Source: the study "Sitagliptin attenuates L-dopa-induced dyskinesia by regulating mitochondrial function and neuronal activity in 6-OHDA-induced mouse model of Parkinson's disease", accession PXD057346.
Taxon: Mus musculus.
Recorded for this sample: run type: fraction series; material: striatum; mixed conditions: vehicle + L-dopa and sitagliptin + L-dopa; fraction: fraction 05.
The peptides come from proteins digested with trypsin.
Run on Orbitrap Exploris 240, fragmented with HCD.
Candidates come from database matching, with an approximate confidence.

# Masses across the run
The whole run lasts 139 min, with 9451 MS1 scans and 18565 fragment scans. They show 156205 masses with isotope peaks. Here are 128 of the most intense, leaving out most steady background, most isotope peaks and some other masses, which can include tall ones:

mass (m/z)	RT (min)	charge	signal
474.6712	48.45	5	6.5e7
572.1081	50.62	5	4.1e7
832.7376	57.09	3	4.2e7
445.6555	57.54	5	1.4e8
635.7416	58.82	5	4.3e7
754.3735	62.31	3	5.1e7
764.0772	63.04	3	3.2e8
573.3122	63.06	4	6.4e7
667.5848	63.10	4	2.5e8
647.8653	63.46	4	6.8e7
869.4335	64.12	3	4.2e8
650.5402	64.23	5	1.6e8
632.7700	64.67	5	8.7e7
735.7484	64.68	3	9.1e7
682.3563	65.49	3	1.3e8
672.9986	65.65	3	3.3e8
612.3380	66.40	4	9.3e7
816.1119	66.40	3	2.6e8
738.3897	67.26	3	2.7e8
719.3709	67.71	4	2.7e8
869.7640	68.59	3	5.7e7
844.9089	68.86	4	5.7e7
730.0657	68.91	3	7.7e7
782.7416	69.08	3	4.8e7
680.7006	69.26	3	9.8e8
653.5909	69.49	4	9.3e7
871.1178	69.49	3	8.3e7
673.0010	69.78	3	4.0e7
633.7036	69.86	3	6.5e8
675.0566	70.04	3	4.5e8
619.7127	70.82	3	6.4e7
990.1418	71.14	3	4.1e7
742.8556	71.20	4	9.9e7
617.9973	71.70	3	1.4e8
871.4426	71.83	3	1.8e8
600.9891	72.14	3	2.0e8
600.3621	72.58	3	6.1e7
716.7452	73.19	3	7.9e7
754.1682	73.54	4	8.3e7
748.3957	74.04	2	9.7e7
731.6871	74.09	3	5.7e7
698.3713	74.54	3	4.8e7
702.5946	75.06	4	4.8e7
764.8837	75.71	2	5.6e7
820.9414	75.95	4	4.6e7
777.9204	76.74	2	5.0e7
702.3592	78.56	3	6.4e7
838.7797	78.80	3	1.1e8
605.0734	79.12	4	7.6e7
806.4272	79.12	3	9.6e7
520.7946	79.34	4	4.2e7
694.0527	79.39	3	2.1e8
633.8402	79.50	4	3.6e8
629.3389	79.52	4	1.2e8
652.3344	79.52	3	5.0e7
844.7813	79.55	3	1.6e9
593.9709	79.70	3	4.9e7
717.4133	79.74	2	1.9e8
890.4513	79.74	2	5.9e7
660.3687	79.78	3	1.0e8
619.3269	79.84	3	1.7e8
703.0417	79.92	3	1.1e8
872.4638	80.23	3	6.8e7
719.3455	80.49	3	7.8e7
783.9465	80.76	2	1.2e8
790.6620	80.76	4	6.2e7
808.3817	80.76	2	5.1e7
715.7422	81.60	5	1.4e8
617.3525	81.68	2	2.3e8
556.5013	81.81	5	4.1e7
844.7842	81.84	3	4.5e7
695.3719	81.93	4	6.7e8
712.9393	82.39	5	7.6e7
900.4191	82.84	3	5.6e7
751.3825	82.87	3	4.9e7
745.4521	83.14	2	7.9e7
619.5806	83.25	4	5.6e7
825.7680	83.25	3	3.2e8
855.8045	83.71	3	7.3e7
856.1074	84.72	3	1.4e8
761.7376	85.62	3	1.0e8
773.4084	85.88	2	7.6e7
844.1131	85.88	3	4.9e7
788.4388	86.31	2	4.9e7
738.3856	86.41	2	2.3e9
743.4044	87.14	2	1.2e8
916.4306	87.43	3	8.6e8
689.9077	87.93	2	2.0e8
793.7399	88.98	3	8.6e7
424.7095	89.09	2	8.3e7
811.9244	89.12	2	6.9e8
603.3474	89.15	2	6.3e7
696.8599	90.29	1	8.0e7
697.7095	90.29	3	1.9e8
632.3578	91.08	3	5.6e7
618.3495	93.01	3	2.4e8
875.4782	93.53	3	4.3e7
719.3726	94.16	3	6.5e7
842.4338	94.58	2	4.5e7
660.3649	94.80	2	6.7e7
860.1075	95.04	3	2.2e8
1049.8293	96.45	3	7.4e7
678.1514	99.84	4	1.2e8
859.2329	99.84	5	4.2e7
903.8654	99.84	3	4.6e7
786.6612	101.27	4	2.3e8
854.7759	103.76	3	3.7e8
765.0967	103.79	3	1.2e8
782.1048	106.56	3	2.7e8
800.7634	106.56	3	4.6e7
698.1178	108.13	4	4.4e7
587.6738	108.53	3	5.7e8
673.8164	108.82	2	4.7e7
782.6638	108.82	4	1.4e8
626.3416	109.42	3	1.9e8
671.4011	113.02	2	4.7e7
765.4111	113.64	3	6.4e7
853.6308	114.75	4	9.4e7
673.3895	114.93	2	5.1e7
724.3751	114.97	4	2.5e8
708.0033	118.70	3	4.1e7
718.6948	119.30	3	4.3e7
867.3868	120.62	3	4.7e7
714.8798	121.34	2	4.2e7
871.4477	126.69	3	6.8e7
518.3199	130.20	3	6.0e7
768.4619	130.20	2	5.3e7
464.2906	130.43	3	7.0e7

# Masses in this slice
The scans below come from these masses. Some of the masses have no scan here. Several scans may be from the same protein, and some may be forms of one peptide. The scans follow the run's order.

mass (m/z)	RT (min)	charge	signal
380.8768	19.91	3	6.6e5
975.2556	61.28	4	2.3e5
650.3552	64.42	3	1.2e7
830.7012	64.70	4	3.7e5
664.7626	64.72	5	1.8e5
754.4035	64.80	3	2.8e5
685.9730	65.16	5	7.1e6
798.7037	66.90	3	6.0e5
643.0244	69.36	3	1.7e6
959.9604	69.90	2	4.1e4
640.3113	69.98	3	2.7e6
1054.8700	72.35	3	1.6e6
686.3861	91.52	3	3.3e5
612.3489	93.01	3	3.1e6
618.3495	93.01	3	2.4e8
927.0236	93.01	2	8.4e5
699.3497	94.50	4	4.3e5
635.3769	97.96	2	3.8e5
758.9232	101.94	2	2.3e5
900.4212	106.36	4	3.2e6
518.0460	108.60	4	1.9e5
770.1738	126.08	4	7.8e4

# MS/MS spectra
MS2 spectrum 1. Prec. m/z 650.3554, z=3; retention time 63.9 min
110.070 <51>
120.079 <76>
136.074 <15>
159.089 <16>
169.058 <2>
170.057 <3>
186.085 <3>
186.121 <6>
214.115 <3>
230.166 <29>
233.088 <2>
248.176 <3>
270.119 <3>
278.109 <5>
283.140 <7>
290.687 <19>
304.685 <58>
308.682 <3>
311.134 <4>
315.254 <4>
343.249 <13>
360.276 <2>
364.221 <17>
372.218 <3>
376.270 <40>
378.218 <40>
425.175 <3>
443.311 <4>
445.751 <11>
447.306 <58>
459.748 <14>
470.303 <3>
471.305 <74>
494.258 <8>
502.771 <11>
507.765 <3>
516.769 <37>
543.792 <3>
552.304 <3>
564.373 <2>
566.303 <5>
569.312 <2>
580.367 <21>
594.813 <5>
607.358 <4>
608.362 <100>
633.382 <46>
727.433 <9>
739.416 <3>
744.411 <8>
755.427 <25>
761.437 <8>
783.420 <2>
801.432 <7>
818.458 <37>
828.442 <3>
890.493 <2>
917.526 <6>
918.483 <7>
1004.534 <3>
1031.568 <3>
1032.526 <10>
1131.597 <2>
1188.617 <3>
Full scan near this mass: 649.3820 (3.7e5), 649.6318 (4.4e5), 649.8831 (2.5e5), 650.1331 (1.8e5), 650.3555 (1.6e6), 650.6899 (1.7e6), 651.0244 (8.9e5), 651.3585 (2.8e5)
What each peak is: 376.27: y1; 447.31: y2; 633.38: y3; 761.44: y4; 818.46: y5; 917.53: y6; 1031.57: y7; 343.25: b1; 471.31: b2; 608.36: b3; 304.69: b3++; 755.43: b4; 378.22: b4++; 918.48: b5; 459.75: b5++; 1032.53: b6; 516.77: b6++; 1131.60: b7; 566.30: b7++; 1188.62: b8; 594.81: b8++; 308.68: y3-NH3++; 744.41: y4-NH3; 801.43: y5-NH3; 507.77: b6-H2O++; 315.25: a1; 443.31: a2; 580.37: a3; 727.43: a4; 890.49: a5; 1004.53: a6; 186.09: internal-GQ; 186.12: internal-NV-CO; 214.12: internal-NV; 278.11: internal-YN; 283.14: internal-FY-CO; 311.13: internal-FY; 425.18: internal-FYN; 110.07: immonium H; 120.08: immonium F; 136.07: immonium Y; 159.09: immonium W; 230.17: tag ion
ID: [TMT6plex]-IQHFYNVGQWAK[TMT6plex]
P(correct): 99%
Protein: DOMON domain-containing protein FRRS1L (Frrs1l, B1AXV0)

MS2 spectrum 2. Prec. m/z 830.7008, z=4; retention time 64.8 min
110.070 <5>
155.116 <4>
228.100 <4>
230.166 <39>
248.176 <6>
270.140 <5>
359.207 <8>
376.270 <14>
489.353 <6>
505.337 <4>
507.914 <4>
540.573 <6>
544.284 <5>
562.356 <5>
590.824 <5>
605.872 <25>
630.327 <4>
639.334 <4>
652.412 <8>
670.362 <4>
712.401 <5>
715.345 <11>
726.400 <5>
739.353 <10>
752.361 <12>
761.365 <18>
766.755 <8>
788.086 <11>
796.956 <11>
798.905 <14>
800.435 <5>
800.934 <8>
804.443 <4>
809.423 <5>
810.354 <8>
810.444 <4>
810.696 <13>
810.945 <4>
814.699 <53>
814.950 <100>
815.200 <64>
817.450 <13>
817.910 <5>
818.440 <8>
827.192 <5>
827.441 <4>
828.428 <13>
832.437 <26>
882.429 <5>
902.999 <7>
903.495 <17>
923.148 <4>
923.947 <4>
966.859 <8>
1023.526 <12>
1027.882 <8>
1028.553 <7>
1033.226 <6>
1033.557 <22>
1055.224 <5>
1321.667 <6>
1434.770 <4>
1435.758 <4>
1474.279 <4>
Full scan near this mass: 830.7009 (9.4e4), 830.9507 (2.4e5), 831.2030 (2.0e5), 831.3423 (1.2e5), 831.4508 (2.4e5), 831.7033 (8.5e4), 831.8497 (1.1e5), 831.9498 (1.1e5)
What each peak is: 376.27: y1; 489.35: y2; 652.41: y3; 505.34: y4++; 562.36: y5++; 605.87: y6++; 359.21: b1; 544.28: b3; 715.35: b5; 828.43: b6; 590.82: b9++; 726.40: b12++; 832.44: b14++; 1033.56: y14-NH3++; 1434.77: b12-NH3; 800.44: a6; 814.70: parent-CH4SO++++; 230.17: tag ion; 814.95: parent-CH4SO++++ iso1; 815.20: parent-CH4SO++++ iso2
ID: [TMT6plex]-EGQGNLPVRGTIPDM[Oxidation]IADSNK[TMT6plex]YIK[TMT6plex]
P(correct): 99%
Protein: NEDD8-activating enzyme E1 regulatory subunit (Nae1, Q8VBW6)

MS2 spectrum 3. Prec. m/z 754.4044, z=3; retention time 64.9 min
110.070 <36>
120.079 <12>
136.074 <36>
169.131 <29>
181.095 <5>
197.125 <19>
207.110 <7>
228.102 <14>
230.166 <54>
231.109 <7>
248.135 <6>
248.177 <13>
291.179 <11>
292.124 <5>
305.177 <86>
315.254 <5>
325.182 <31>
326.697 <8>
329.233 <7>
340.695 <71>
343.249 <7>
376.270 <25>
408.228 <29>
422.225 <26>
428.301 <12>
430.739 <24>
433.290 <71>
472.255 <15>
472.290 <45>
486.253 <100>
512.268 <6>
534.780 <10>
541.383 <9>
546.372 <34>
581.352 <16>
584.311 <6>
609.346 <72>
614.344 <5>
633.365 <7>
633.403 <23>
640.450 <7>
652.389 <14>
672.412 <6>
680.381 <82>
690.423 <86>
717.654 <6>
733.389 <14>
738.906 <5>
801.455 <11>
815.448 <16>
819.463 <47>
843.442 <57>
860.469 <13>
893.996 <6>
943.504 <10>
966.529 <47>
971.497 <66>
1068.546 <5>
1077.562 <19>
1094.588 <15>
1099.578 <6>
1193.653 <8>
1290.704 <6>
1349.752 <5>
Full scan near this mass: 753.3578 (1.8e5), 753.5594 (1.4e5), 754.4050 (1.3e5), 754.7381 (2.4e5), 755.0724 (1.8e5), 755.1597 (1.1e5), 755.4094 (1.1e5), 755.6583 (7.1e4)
What each peak is: 376.27: y1; 433.29: y2; 546.37: y3; 633.40: y4; 690.42: y5; 819.46: y6; 966.53: y7; 1094.59: y8; 1193.65: y9; 1290.70: y10; 343.25: b1; 472.29: b2; 609.35: b3; 305.18: b3++; 680.38: b4; 340.70: b4++; 843.44: b5; 422.23: b5++; 971.50: b6; 486.25: b6++; 1068.55: b7; 534.78: b7++; 584.31: b8++; 672.41: y5-H2O; 801.46: y6-H2O; 1077.56: y8-NH3; 315.25: a1; 581.35: a3; 652.39: a4; 815.45: a5; 943.50: a6; 169.13: internal-PV-CO; 197.13: internal-PV; 292.12: internal-YQ; 325.18: internal-QPV; 110.07: immonium H; 120.08: immonium F; 136.07: immonium Y; 230.17: tag ion
ID: [TMT6plex]-LEHAYQPVQFEGSLGK[TMT6plex]
P(correct): 99%
Protein: Protein PAT1 homolog 1 (Patl1, Q3TC46)

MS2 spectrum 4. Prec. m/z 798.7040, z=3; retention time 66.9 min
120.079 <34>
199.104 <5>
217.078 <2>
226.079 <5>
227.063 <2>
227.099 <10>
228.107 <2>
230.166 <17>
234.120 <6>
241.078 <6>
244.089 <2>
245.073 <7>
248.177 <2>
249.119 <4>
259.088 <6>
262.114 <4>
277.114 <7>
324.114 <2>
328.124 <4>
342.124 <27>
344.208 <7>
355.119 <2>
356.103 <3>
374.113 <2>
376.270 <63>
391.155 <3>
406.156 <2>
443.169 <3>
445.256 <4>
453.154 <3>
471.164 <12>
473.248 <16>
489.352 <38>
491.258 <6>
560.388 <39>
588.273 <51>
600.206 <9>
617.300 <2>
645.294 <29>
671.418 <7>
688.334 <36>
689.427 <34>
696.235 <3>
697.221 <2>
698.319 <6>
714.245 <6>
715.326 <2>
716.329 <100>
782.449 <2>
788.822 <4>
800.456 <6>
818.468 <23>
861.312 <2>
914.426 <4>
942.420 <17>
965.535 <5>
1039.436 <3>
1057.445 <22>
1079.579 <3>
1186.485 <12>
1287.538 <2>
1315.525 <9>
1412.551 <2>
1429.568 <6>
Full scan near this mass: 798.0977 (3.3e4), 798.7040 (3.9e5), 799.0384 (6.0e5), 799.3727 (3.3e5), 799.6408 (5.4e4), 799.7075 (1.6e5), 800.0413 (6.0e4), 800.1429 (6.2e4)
What each peak is: 376.27: y1; 489.35: y2; 560.39: y3; 689.43: y4; 818.47: y5; 965.54: y6; 1079.58: y7; 344.21: b1; 473.25: b2; 588.27: b3; 645.29: b4; 716.33: b5; 942.42: b7; 1057.45: b8; 1186.49: b9; 1315.53: b10; 1429.57: b11; 671.42: y4-H2O; 800.46: y5-H2O; 698.32: b5-H2O; 1039.44: b8-H2O; 1412.55: b11-NH3; 445.26: a2; 617.30: a4; 688.33: a5; 914.43: a7; 1287.54: a10; 199.10: internal-PE-CO; 217.08: internal-EN[Deamidated]-CO; 226.08: internal-EN-H2O; 227.06: internal-EN[Deamidated]-H2O; 227.10: internal-PE; 234.12: internal-NF-CO; 241.08: internal-EE-H2O; 244.09: internal-EN; 245.07: internal-EN[Deamidated]; 249.12: internal-FE-CO; 259.09: internal-EE; 262.11: internal-NF; 277.11: internal-FE; 324.11: internal-PED-H2O; 342.12: internal-PED; 356.10: internal-EDE-H2O; 374.11: internal-EDE; 391.16: internal-ENF; 406.16: internal-FEE; 471.16: internal-PEDE; 600.21: internal-PEDEE; 714.25: internal-PEDEEN; 120.08: immonium F; 230.17: tag ion
ID: [TMT6plex]-NEN[Deamidated]GAPEDEENFEEAIK[TMT6plex]
P(correct): 99%
Protein: NEDD8-activating enzyme E1 regulatory subunit (Nae1, Q8VBW6)

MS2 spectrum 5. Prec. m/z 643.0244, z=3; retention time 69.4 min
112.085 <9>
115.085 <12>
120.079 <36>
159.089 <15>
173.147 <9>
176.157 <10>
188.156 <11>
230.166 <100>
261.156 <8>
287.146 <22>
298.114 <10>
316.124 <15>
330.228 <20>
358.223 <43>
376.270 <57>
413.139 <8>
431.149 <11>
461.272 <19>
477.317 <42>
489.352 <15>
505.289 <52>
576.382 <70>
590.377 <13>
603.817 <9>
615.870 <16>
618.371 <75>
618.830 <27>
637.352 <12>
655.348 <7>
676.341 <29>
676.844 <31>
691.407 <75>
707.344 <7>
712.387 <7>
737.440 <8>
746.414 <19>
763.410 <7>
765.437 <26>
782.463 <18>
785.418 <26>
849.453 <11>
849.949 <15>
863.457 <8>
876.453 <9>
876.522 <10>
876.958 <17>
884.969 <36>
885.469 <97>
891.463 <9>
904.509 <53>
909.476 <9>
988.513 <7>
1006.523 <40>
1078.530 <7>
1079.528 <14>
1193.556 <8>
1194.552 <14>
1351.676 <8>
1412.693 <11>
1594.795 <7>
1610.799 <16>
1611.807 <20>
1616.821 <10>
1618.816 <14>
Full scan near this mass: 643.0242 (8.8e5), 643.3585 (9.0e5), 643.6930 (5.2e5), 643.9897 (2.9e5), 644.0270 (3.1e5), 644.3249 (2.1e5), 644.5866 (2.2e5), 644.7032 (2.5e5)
What each peak is: 376.27: y1; 477.32: y2; 576.38: y3; 691.41: y4; 909.48: y5; 1006.52: y6; 655.35: y8++; 785.42: y10++; 358.22: b1; 505.29: b2; 618.37: b3; 765.44: b4; 461.27: b5++; 618.83: b7++; 1351.68: b8; 676.34: b8++; 891.46: y5-H2O; 988.51: y6-H2O; 904.51: b5-NH3; 330.23: a1; 590.38: a3; 737.44: a4; 637.35: parent-NH3+++; 261.16: internal-FL; 316.12: internal-PW[Dioxidation]; 431.15: internal-PW[Dioxidation]D; 112.09: immonium R-NH3; 120.08: immonium F; 159.09: immonium W; 230.17: tag ion; 676.84: b8++ iso1
ID: [TMT6plex]-QFLFRPW[Dioxidation]DVTK[TMT6plex]
P(correct): 90%
Protein: Ubiquitin-like modifier-activating enzyme 1 (Uba1, Q02053)

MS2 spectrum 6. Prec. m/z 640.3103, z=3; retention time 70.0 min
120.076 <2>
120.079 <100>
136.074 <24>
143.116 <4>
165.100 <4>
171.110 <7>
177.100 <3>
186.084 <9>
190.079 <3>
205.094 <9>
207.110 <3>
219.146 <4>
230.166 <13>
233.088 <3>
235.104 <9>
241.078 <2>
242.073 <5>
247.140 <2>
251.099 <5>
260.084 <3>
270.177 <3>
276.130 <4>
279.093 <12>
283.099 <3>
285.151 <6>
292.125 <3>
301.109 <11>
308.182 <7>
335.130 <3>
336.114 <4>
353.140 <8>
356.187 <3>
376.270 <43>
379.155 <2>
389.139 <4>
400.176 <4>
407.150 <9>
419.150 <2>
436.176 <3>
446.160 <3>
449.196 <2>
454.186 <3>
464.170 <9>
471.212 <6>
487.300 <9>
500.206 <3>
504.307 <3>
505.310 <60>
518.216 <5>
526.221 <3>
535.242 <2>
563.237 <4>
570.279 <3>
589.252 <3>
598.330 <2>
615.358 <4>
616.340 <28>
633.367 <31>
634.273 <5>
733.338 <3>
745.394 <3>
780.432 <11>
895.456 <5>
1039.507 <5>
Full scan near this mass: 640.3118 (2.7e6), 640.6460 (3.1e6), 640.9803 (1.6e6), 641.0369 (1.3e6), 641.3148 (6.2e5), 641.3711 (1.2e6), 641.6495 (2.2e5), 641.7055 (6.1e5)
What each peak is: 376.27: y1; 505.31: y2; 633.37: y3; 780.43: y4; 895.46: y5; 1039.51: y7; 279.09: b2; 336.11: b3; 464.17: b4; 563.24: b5; 634.27: b6; 733.34: b7; 487.30: y2-H2O; 615.36: y3-H2O; 616.34: y3-NH3; 308.18: y3-H2O++; 446.16: b4-H2O; 251.10: a2; 436.18: a4; 535.24: a5; 143.12: internal-VA-CO; 171.11: internal-VA; 177.10: internal-FG-CO; 186.08: internal-GQ; 205.09: internal-FG; 219.15: internal-VF-CO; 242.07: internal-GSD-H2O; 247.14: internal-VF; 260.08: internal-GSD; 270.18: internal-VAV; 276.13: internal-FQ; 285.15: internal-GQV; 292.13: internal-FGS; 301.11: internal-DGQ; 356.19: internal-GQVA; 400.18: internal-DGQV; 407.15: internal-FGSD; 120.08: immonium F; 136.07: immonium Y; 230.17: tag ion
ID: YDGQVAVFGSDFQEK[TMT6plex]
P(correct): 99%
Protein: Ubiquitin-like modifier-activating enzyme 1 (Uba1, Q02053)

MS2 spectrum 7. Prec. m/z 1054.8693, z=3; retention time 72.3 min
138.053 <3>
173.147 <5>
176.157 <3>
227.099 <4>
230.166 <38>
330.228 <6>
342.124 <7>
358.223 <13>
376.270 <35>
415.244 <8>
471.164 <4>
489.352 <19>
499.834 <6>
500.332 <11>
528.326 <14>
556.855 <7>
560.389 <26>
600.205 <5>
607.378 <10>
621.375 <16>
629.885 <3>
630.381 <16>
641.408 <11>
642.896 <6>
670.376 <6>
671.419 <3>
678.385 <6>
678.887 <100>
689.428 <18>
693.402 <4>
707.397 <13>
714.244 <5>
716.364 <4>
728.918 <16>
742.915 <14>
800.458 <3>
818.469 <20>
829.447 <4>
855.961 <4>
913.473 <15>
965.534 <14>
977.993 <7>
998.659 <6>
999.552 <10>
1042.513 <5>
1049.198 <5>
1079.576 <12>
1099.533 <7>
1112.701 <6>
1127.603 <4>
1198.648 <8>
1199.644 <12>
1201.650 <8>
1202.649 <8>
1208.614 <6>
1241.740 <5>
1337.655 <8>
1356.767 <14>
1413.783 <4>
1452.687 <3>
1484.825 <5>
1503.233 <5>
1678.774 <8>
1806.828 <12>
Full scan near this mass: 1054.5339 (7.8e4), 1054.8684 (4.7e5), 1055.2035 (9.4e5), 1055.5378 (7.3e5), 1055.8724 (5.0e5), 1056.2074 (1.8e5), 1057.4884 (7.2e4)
Relative to scan 4, this peptide measures about 768.50 Da heavier. The peaks in common include that scan's y1, y2, y3, y4, y5, y6 and y7. Shifted by that mass: that scan's b1 to 1112.70 (b6 here), b2 to 1241.74 (b7 here), b3 to 1356.77 (b8 here), b4 to 1413.78 (b9 here), b5 to 1484.83 (b10 here).
What each peak is: 376.27: y1; 489.35: y2; 560.39: y3; 689.43: y4; 818.47: y5; 965.53: y6; 1079.58: y7; 1208.61: y8; 1337.66: y9; 1452.69: y10; 1678.77: y12; 1806.83: y14; 358.22: b1; 415.24: b2; 528.33: b3; 641.41: b4; 998.66: b5; 499.83: b5++; 1112.70: b6; 556.86: b6++; 1241.74: b7; 621.38: b7++; 1356.77: b8; 678.89: b8++; 1413.78: b9; 707.40: b9++; 1484.83: b10; 742.92: b10++; 855.96: b12++; 913.47: b13++; 977.99: b14++; 1042.51: b15++; 1099.53: b16++; 671.42: y4-H2O; 800.46: y5-H2O; 670.38: b8-NH3++; 330.23: a1; 500.33: a3; 1049.20: parent-NH3+++; 227.10: internal-PE; 342.12: internal-PED; 471.16: internal-PEDE; 600.21: internal-PEDEE; 714.24: internal-PEDEEN; 716.36: internal-K[TMT6plex]NEN[Deamidated]; 230.17: tag ion
ID: [TMT6plex]-QGILK[TMT6plex]NEN[Deamidated]GAPEDEENFEEAIK[TMT6plex]
P(correct): 99%
Protein: NEDD8-activating enzyme E1 regulatory subunit (Nae1, Q8VBW6)

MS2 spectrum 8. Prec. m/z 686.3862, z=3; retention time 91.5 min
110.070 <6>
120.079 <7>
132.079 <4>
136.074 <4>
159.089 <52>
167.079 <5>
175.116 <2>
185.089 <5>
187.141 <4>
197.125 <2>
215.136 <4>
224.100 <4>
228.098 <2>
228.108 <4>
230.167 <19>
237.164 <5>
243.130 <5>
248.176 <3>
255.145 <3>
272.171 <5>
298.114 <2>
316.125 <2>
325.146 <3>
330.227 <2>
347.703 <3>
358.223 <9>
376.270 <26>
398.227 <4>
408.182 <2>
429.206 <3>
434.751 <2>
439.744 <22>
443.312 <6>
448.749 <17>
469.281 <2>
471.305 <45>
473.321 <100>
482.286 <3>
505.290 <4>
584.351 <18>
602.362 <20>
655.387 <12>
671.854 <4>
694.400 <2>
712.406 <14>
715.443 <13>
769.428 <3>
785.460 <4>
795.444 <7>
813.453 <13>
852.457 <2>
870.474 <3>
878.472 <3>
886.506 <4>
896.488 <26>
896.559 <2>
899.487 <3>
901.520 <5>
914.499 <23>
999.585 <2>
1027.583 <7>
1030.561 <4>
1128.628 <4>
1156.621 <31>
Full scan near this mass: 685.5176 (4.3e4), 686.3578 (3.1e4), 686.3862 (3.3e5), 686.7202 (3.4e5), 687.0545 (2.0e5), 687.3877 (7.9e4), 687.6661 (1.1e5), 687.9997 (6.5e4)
What each peak is: 376.27: y1; 473.32: y2; 237.16: y2++; 602.36: y3; 715.44: y4; 901.52: y5; 1030.56: y6; 358.22: b2; 471.31: b3; 655.39: b5; 712.41: b6; 813.45: b7; 914.50: b8; 1027.58: b9; 1156.62: b10; 584.35: y3-H2O; 694.40: b6-H2O; 795.44: b7-H2O; 896.49: b8-H2O; 330.23: a2; 443.31: a3; 785.46: a7; 886.51: a8; 999.59: a9; 1128.63: a10; 167.08: internal-PS-H2O; 185.09: internal-PS; 187.14: internal-TI-CO; 197.13: internal-TI-H2O; 215.14: internal-TI; 243.13: internal-IE; 298.11: internal-EW-H2O; 316.13: internal-EW; 429.21: internal-IEW; 159.09: immonium W; 230.17: tag ion
ID: [TMT6plex]-GALPSGTTIEWLEPK[TMT6plex]
P(correct): 99%
Protein: Oxysterol-binding protein-related protein 11 (Osbpl11, Q8CI95)

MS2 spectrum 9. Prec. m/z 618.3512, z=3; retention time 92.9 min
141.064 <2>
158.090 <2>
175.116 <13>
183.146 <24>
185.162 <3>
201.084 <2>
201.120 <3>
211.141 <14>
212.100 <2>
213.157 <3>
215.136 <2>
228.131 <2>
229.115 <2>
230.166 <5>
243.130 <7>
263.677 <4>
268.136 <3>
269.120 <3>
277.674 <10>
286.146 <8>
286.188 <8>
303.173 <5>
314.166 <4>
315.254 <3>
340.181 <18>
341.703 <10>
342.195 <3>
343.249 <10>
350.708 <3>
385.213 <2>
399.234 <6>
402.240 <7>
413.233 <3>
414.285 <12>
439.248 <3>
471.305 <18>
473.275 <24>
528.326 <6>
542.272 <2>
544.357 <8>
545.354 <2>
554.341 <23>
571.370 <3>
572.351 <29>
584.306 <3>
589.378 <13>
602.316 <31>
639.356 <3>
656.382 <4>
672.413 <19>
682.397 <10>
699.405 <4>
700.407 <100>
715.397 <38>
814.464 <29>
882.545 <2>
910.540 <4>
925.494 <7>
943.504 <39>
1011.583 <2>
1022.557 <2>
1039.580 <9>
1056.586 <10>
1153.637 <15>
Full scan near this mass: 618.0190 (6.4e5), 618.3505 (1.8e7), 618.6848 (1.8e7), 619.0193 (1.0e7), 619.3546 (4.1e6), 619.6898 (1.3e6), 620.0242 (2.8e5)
What each peak is: 175.12: y1; 303.17: y2; 402.24: y3; 473.28: y4; 602.32: y5; 715.40: y6; 814.46: y7; 943.50: y8; 1056.59: y9; 1153.64: y10; 343.25: b1; 414.29: b2; 471.31: b3; 572.35: b4; 700.41: b5; 910.54: b7; 1039.58: b8; 158.09: y1-NH3; 286.15: y2-NH3; 385.21: y3-NH3; 584.31: y5-H2O; 925.49: y8-H2O; 554.34: b4-H2O; 682.40: b5-H2O; 1022.56: b8-NH3; 315.25: a1; 544.36: a4; 672.41: a5; 882.55: a7; 1011.58: a8; 183.15: internal-PL-CO; 185.16: internal-VL-CO; 201.08: internal-EA; 201.12: internal-EV-CO; 211.14: internal-PL; 213.16: internal-VL; 215.14: internal-LE-CO; 228.13: internal-VQ; 229.12: internal-EV; 243.13: internal-LE; 314.17: internal-LEA; 340.18: internal-PLE; 342.20: internal-LEV; 413.23: internal-VLEA; 439.25: internal-PLEV; 230.17: tag ion
ID: [TMT6plex]-LAGTQPLEVLEAVQR
P(correct): 99%
Protein: Ubiquitin-like modifier-activating enzyme 1 (Uba1, Q02053)

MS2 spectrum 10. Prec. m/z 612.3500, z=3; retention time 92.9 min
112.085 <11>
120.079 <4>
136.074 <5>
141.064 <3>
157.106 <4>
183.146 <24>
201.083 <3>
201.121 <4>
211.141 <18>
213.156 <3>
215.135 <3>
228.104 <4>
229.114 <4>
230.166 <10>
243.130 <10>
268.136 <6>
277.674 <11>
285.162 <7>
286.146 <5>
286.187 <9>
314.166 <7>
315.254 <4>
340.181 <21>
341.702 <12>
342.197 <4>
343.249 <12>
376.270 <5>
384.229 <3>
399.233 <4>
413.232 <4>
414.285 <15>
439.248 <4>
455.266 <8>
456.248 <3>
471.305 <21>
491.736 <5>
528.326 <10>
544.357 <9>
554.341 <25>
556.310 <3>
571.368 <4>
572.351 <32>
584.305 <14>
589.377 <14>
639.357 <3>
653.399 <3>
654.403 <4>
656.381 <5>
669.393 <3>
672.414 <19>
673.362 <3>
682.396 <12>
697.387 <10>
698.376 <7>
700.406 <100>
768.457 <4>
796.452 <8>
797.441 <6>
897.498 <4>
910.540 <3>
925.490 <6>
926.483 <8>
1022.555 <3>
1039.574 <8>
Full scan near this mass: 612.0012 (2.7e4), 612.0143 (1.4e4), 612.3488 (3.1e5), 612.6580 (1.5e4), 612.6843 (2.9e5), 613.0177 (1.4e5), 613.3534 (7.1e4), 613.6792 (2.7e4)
What each peak is: none made
ID: not identified

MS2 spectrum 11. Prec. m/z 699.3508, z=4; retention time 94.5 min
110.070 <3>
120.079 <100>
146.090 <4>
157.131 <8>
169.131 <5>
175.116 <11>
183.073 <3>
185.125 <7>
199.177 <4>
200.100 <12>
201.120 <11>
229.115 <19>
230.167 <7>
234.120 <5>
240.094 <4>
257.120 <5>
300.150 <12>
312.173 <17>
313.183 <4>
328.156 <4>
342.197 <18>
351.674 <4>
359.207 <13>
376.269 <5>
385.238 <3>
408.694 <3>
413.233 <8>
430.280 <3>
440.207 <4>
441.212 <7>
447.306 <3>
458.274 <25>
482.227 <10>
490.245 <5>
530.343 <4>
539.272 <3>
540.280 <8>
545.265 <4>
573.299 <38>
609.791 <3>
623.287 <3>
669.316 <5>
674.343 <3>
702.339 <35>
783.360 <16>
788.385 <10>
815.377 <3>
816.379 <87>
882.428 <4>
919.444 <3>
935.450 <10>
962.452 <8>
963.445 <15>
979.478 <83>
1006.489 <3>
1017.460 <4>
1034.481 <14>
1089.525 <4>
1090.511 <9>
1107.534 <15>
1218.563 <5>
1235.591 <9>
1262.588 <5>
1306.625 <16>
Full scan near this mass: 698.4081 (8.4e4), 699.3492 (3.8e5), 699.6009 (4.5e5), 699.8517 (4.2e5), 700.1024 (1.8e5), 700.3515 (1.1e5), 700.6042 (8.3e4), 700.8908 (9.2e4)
What each peak is: 175.12: y1; 312.17: y2; 441.21: y3; 540.28: y4; 669.32: y5; 783.36: y6; 882.43: y7; 979.48: y8; 490.25: y8++; 1107.53: y9; 1235.59: y10; 1306.63: y11; 359.21: b1; 458.27: b2; 573.30: b3; 702.34: b4; 816.38: b5; 963.45: b6; 1034.48: b7; 1262.59: b9; 962.45: y8-NH3; 1089.53: y9-H2O; 1090.51: y9-NH3; 545.27: y9-H2O++; 1218.56: y10-NH3; 609.79: y10-NH3++; 1017.46: b7-NH3; 430.28: a2; 674.34: a4; 788.39: a5; 935.45: a6; 1006.49: a7; 157.13: internal-AI-CO; 185.13: internal-AI; 200.10: internal-AQ; 201.12: internal-ID-CO; 229.12: internal-ID; 257.12: internal-QQ; 300.15: internal-AID; 313.18: internal-IAQ; 328.16: internal-AQQ; 342.20: internal-IDL; 413.23: internal-AIDL; 440.21: internal-PVNE; 539.27: internal-PVNEV; 110.07: immonium H; 120.08: immonium F; 230.17: tag ion
ID: [TMT6plex]-EVN[Deamidated]ENFAIDLIAQQPVNEVEHR
P(correct): 99%
Protein: NADH dehydrogenase [ubiquinone] iron-sulfur protein 6, mitochondrial (Ndufs6, P52503)

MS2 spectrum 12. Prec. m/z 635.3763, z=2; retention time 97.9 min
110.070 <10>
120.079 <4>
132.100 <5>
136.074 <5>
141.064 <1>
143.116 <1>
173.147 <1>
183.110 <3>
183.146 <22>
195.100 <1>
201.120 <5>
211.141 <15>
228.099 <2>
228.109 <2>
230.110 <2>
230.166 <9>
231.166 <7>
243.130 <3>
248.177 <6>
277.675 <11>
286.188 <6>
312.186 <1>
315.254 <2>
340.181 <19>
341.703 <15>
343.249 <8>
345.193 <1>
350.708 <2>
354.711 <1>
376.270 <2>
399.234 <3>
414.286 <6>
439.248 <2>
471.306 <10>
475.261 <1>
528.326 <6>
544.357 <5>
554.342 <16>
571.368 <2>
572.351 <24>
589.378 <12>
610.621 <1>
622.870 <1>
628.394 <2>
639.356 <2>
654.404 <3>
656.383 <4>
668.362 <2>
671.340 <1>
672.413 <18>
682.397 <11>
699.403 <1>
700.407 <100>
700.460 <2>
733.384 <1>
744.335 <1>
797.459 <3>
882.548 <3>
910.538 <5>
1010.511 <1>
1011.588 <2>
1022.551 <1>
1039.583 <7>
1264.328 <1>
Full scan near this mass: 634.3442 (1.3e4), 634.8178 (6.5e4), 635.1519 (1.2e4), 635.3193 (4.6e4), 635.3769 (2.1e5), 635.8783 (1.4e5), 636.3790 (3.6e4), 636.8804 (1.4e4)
Compared with scan 9, this peptide measures about 583.29 Da lighter. Shared peaks include that scan's b1, b2, b3, b4, b5, b7 and b8. Moved by the same mass: that scan's y6 to 132.10 (y1 here), y7 to 231.17 (y2 here).
What each peak is: 132.10: y1; 231.17: y2; 343.25: b1; 414.29: b2; 471.31: b3; 572.35: b4; 700.41: b5; 797.46: b6; 910.54: b7; 1039.58: b8; 554.34: b4-H2O; 682.40: b5-H2O; 1022.55: b8-NH3; 315.25: a1; 544.36: a4; 672.41: a5; 882.55: a7; 1011.59: a8; 183.15: internal-PL-CO; 211.14: internal-PL; 230.11: internal-TQ; 243.13: internal-LE; 340.18: internal-PLE; 439.25: internal-PLEV; 230.17: tag ion
ID: [TMT6plex]-LAGTQPLEVL
P(correct): 99%
Protein: Ubiquitin-like modifier-activating enzyme 1 (Uba1, Q02053) (or a close relative)

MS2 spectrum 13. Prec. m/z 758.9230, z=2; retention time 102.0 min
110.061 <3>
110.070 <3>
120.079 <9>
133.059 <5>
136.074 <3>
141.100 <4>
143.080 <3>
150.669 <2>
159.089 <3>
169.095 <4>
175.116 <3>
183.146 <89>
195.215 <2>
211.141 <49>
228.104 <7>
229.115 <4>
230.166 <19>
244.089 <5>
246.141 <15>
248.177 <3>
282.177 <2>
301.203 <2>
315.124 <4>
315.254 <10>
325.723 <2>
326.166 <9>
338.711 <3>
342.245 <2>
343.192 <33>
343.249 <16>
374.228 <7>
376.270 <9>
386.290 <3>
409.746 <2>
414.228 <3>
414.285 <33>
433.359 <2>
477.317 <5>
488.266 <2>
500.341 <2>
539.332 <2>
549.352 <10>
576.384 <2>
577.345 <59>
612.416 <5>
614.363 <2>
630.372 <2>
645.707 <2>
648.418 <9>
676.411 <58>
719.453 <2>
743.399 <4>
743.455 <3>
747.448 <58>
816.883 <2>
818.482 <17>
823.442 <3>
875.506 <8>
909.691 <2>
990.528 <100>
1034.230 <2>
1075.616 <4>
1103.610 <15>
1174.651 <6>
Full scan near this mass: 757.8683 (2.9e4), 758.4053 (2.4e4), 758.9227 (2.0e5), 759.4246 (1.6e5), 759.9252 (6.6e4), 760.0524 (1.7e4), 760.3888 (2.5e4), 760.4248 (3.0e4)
What each peak is: 133.06: y1; 246.14: y2; 343.19: y3; 414.23: y4; 343.25: b1; 414.29: b2; 577.35: b3; 676.41: b4; 747.45: b5; 818.48: b6; 875.51: b7; 990.53: b8; 1103.61: b9; 1174.65: b10; 229.12: y2-NH3; 326.17: y3-NH3; 315.25: a1; 386.29: a2; 549.35: a3; 648.42: a4; 719.45: a5; 1075.62: a9; 141.10: internal-AP-CO; 143.08: internal-AA; 169.10: internal-AP; 183.15: internal-PI-CO; 211.14: internal-PI; 244.09: internal-AGD; 282.18: internal-LAP; 315.12: internal-AAGD; 136.07: immonium Y; 230.17: tag ion
ID: [TMT6plex]-LAYVAAGDLAPIN
P(correct): 99%
Protein: Ubiquitin-like modifier-activating enzyme 1 (Uba1, Q02053)

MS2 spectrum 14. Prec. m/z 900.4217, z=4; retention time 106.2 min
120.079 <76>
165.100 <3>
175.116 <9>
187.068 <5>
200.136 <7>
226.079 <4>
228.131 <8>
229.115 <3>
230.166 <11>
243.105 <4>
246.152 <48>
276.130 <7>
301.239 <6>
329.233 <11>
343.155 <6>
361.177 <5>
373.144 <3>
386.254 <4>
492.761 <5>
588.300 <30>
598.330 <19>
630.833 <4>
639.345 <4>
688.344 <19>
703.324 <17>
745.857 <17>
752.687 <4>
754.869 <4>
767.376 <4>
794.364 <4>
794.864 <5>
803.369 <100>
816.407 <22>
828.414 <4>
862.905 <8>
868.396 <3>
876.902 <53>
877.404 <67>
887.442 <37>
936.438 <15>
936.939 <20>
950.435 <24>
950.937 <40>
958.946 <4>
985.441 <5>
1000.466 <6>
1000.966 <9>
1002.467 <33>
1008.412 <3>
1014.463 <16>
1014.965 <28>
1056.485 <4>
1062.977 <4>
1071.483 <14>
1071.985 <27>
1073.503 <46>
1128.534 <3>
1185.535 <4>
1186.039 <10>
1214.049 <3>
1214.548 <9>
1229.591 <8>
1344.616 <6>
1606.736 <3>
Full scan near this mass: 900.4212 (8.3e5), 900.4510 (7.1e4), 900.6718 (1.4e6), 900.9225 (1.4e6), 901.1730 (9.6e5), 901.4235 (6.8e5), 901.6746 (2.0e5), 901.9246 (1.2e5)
What each peak is: 175.12: y1; 246.15: y2; 361.18: y3; 588.30: y5; 703.32: y6; 816.41: y7; 887.44: y8; 1002.47: y9; 1073.50: y10; 1229.59: y12; 1344.62: y13; 329.23: b1; 386.25: b2; 598.33: b4; 828.41: b6; 492.76: b7++; 630.83: b9++; 688.34: b10++; 745.86: b11++; 803.37: b12++; 876.90: b13++; 950.44: b14++; 1014.46: b15++; 1071.48: b16++; 1185.54: b18++; 1214.05: b19++; 985.44: y9-NH3; 1056.49: y10-NH3; 794.36: b12-H2O++; 794.86: b12-NH3++; 868.40: b13-NH3++; 1062.98: b16-NH3++; 301.24: a1; 187.07: internal-AN[Deamidated]; 200.14: internal-NL-CO; 228.13: internal-NL; 229.12: internal-LD; 243.11: internal-QN; 276.13: internal-FQ; 343.16: internal-NLD; 120.08: immonium F; 230.17: tag ion; 877.40: b13++ iso1; 950.94: b14++ iso1; 1014.97: b15++ iso1; 1071.99: b16++ iso1; 1186.04: b18++ iso1
ID: [TMT6plex]-VGPDTERIYDDDFFQNLDGVAN[Deamidated]ALDNIDAR
P(correct): 99%
Protein: Ubiquitin-like modifier-activating enzyme 1 (Uba1, Q02053)

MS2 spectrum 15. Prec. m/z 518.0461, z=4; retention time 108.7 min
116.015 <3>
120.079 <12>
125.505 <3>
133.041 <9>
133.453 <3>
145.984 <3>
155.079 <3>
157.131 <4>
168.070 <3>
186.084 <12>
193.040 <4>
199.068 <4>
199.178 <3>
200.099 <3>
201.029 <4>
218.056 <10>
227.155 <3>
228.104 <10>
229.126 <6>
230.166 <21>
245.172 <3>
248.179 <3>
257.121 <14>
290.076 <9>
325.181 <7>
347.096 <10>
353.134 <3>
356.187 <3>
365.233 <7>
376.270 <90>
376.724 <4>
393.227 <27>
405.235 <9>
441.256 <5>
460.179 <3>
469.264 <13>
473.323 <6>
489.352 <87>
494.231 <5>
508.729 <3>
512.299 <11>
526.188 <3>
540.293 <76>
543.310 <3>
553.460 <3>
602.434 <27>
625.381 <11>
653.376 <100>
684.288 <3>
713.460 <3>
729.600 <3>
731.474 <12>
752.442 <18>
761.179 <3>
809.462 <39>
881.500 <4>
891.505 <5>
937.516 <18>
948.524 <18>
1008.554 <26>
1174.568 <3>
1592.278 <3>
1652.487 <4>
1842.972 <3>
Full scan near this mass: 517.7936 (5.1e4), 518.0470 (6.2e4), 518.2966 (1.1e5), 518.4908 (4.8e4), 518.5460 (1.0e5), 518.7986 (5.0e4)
What each peak is: 376.27: y1; 489.35: y2; 602.43: y3; 731.47: y4; 891.51: y5; 948.52: y6; 393.23: b1; 540.29: b2; 653.38: b3; 752.44: b4; 809.46: b5; 937.52: b7; 1008.55: b8; 713.46: y4-H2O; 365.23: a1; 512.30: a2; 625.38: a3; 186.08: internal-GAG; 200.10: internal-AGA; 218.06: internal-GC[Carbamidomethyl]; 257.12: internal-GAGA; 290.08: internal-C[Carbamidomethyl]E; 347.10: internal-GC[Carbamidomethyl]E; 460.18: internal-IGC[Carbamidomethyl]E; 120.08: immonium F; 133.04: immonium C(cam); 230.17: tag ion
ID: [TMT6plex]-YFLVGAGAIGC[Carbamidomethyl]ELLK[TMT6plex]
P(correct): 99%
Protein: Ubiquitin-like modifier-activating enzyme 1 (Uba1, Q02053) (or a close relative)

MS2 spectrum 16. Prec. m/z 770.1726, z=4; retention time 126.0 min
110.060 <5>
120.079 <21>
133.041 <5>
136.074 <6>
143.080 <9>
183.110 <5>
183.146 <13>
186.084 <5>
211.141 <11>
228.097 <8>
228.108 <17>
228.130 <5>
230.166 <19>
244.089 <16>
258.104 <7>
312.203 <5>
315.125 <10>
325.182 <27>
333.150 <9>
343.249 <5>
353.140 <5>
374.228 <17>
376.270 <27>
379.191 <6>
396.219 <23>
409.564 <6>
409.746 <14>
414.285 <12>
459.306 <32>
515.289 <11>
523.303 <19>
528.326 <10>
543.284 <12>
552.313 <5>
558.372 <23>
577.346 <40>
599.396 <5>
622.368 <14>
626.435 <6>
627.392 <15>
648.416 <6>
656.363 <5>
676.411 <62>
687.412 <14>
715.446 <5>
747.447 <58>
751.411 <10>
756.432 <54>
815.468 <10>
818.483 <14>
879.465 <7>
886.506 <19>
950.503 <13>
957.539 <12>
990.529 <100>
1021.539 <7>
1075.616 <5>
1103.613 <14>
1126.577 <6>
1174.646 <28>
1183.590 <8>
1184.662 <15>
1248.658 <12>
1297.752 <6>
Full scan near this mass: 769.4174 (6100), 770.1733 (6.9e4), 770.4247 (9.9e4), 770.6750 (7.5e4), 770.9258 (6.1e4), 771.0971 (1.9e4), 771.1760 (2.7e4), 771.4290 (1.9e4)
Against scan 13, the neutral mass is about 1560.83 Da heavier. Shared peaks include that scan's b2, b3, b4, b5, b6, b8, b9 and b10.
What each peak is: 376.27: y1; 523.30: y2; 622.37: y3; 751.41: y4; 879.47: y5; 950.50: y6; 1021.54: y7; 1248.66: y10; 343.25: b1; 414.29: b2; 577.35: b3; 676.41: b4; 747.45: b5; 818.48: b6; 990.53: b8; 1103.61: b9; 1174.65: b10; 459.31: y2-CH4SO; 558.37: y3-CH4SO; 687.41: y4-CH4SO; 815.47: y5-CH4SO; 886.51: y6-CH4SO; 957.54: y7-CH4SO; 1184.66: y10-CH4SO; 1297.75: y11-CH4SO; 648.42: a4; 1075.62: a9; 143.08: internal-AA; 183.15: internal-PI-CO; 186.08: internal-NA; 211.14: internal-PI; 228.13: internal-IN; 244.09: internal-AGD; 258.10: internal-QE; 315.13: internal-AAGD; 325.18: internal-PIN; 333.15: internal-NAF; 396.22: internal-APIN; 543.28: internal-PINAF; 656.36: internal-PINAFI; 120.08: immonium F; 136.07: immonium Y; 230.17: tag ion
ID: [TMT6plex]-LAYVAAGDLAPINAFIGGLAAQEVM[Oxidation]K[TMT6plex]
P(correct): 99%
Protein: Ubiquitin-like modifier-activating enzyme 1 (Uba1, Q02053)

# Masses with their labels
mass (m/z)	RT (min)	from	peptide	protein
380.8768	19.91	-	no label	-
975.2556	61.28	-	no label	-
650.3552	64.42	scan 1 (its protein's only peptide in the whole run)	[TMT6plex]-IQHFYNVGQWAK[TMT6plex]	Frrs1l (rests on one peptide)
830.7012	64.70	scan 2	[TMT6plex]-EGQGNLPVRGTIPDM[Oxidation]IADSNK[TMT6plex]YIK[TMT6plex]	Nae1
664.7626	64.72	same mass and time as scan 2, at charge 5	[TMT6plex]-EGQGNLPVRGTIPDM[Oxidation]IADSNK[TMT6plex]YIK[TMT6plex]	Nae1
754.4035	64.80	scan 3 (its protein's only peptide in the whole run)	[TMT6plex]-LEHAYQPVQFEGSLGK[TMT6plex]	Patl1 (rests on one peptide)
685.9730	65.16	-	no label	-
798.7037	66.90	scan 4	[TMT6plex]-NEN[Deamidated]GAPEDEENFEEAIK[TMT6plex]	Nae1
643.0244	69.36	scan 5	[TMT6plex]-QFLFRPW[Dioxidation]DVTK[TMT6plex]	Uba1
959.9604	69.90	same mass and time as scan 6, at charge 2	YDGQVAVFGSDFQEK[TMT6plex]	Uba1
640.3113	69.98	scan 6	YDGQVAVFGSDFQEK[TMT6plex]	Uba1
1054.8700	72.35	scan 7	[TMT6plex]-QGILK[TMT6plex]NEN[Deamidated]GAPEDEENFEEAIK[TMT6plex]	Nae1
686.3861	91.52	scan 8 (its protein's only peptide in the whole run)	[TMT6plex]-GALPSGTTIEWLEPK[TMT6plex]	Osbpl11 (rests on one peptide)
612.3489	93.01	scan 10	no label	-
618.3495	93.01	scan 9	[TMT6plex]-LAGTQPLEVLEAVQR	Uba1
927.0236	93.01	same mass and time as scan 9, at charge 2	[TMT6plex]-LAGTQPLEVLEAVQR	Uba1
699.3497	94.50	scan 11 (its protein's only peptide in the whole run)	[TMT6plex]-EVN[Deamidated]ENFAIDLIAQQPVNEVEHR	Ndufs6 (rests on one peptide)
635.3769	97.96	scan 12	[TMT6plex]-LAGTQPLEVL	Uba1 (or a close relative)
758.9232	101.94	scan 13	[TMT6plex]-LAYVAAGDLAPIN	Uba1
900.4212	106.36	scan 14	[TMT6plex]-VGPDTERIYDDDFFQNLDGVAN[Deamidated]ALDNIDAR	Uba1
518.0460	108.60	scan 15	[TMT6plex]-YFLVGAGAIGC[Carbamidomethyl]ELLK[TMT6plex]	Uba1 (or a close relative)
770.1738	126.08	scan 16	[TMT6plex]-LAYVAAGDLAPINAFIGGLAAQEVM[Oxidation]K[TMT6plex]	Uba1

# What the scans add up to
- Scans 2, 4 and 7: 3 peptides of NEDD8-activating enzyme E1 regulatory subunit (Nae1, Q8VBW6). These scans cover residues 249-270 and 318-341 of its 534 residues.
- Scans 5, 6, 9, 12, 13, 14, 15 and 16: 8 peptides of Ubiquitin-like modifier-activating enzyme 1 (Uba1, Q02053). These scans cover residues 386-411, 451-465, 471-485, 516-526, 552-581 and 679-693 of its 1058 residues. 2 of the peptides could also come from a close relative.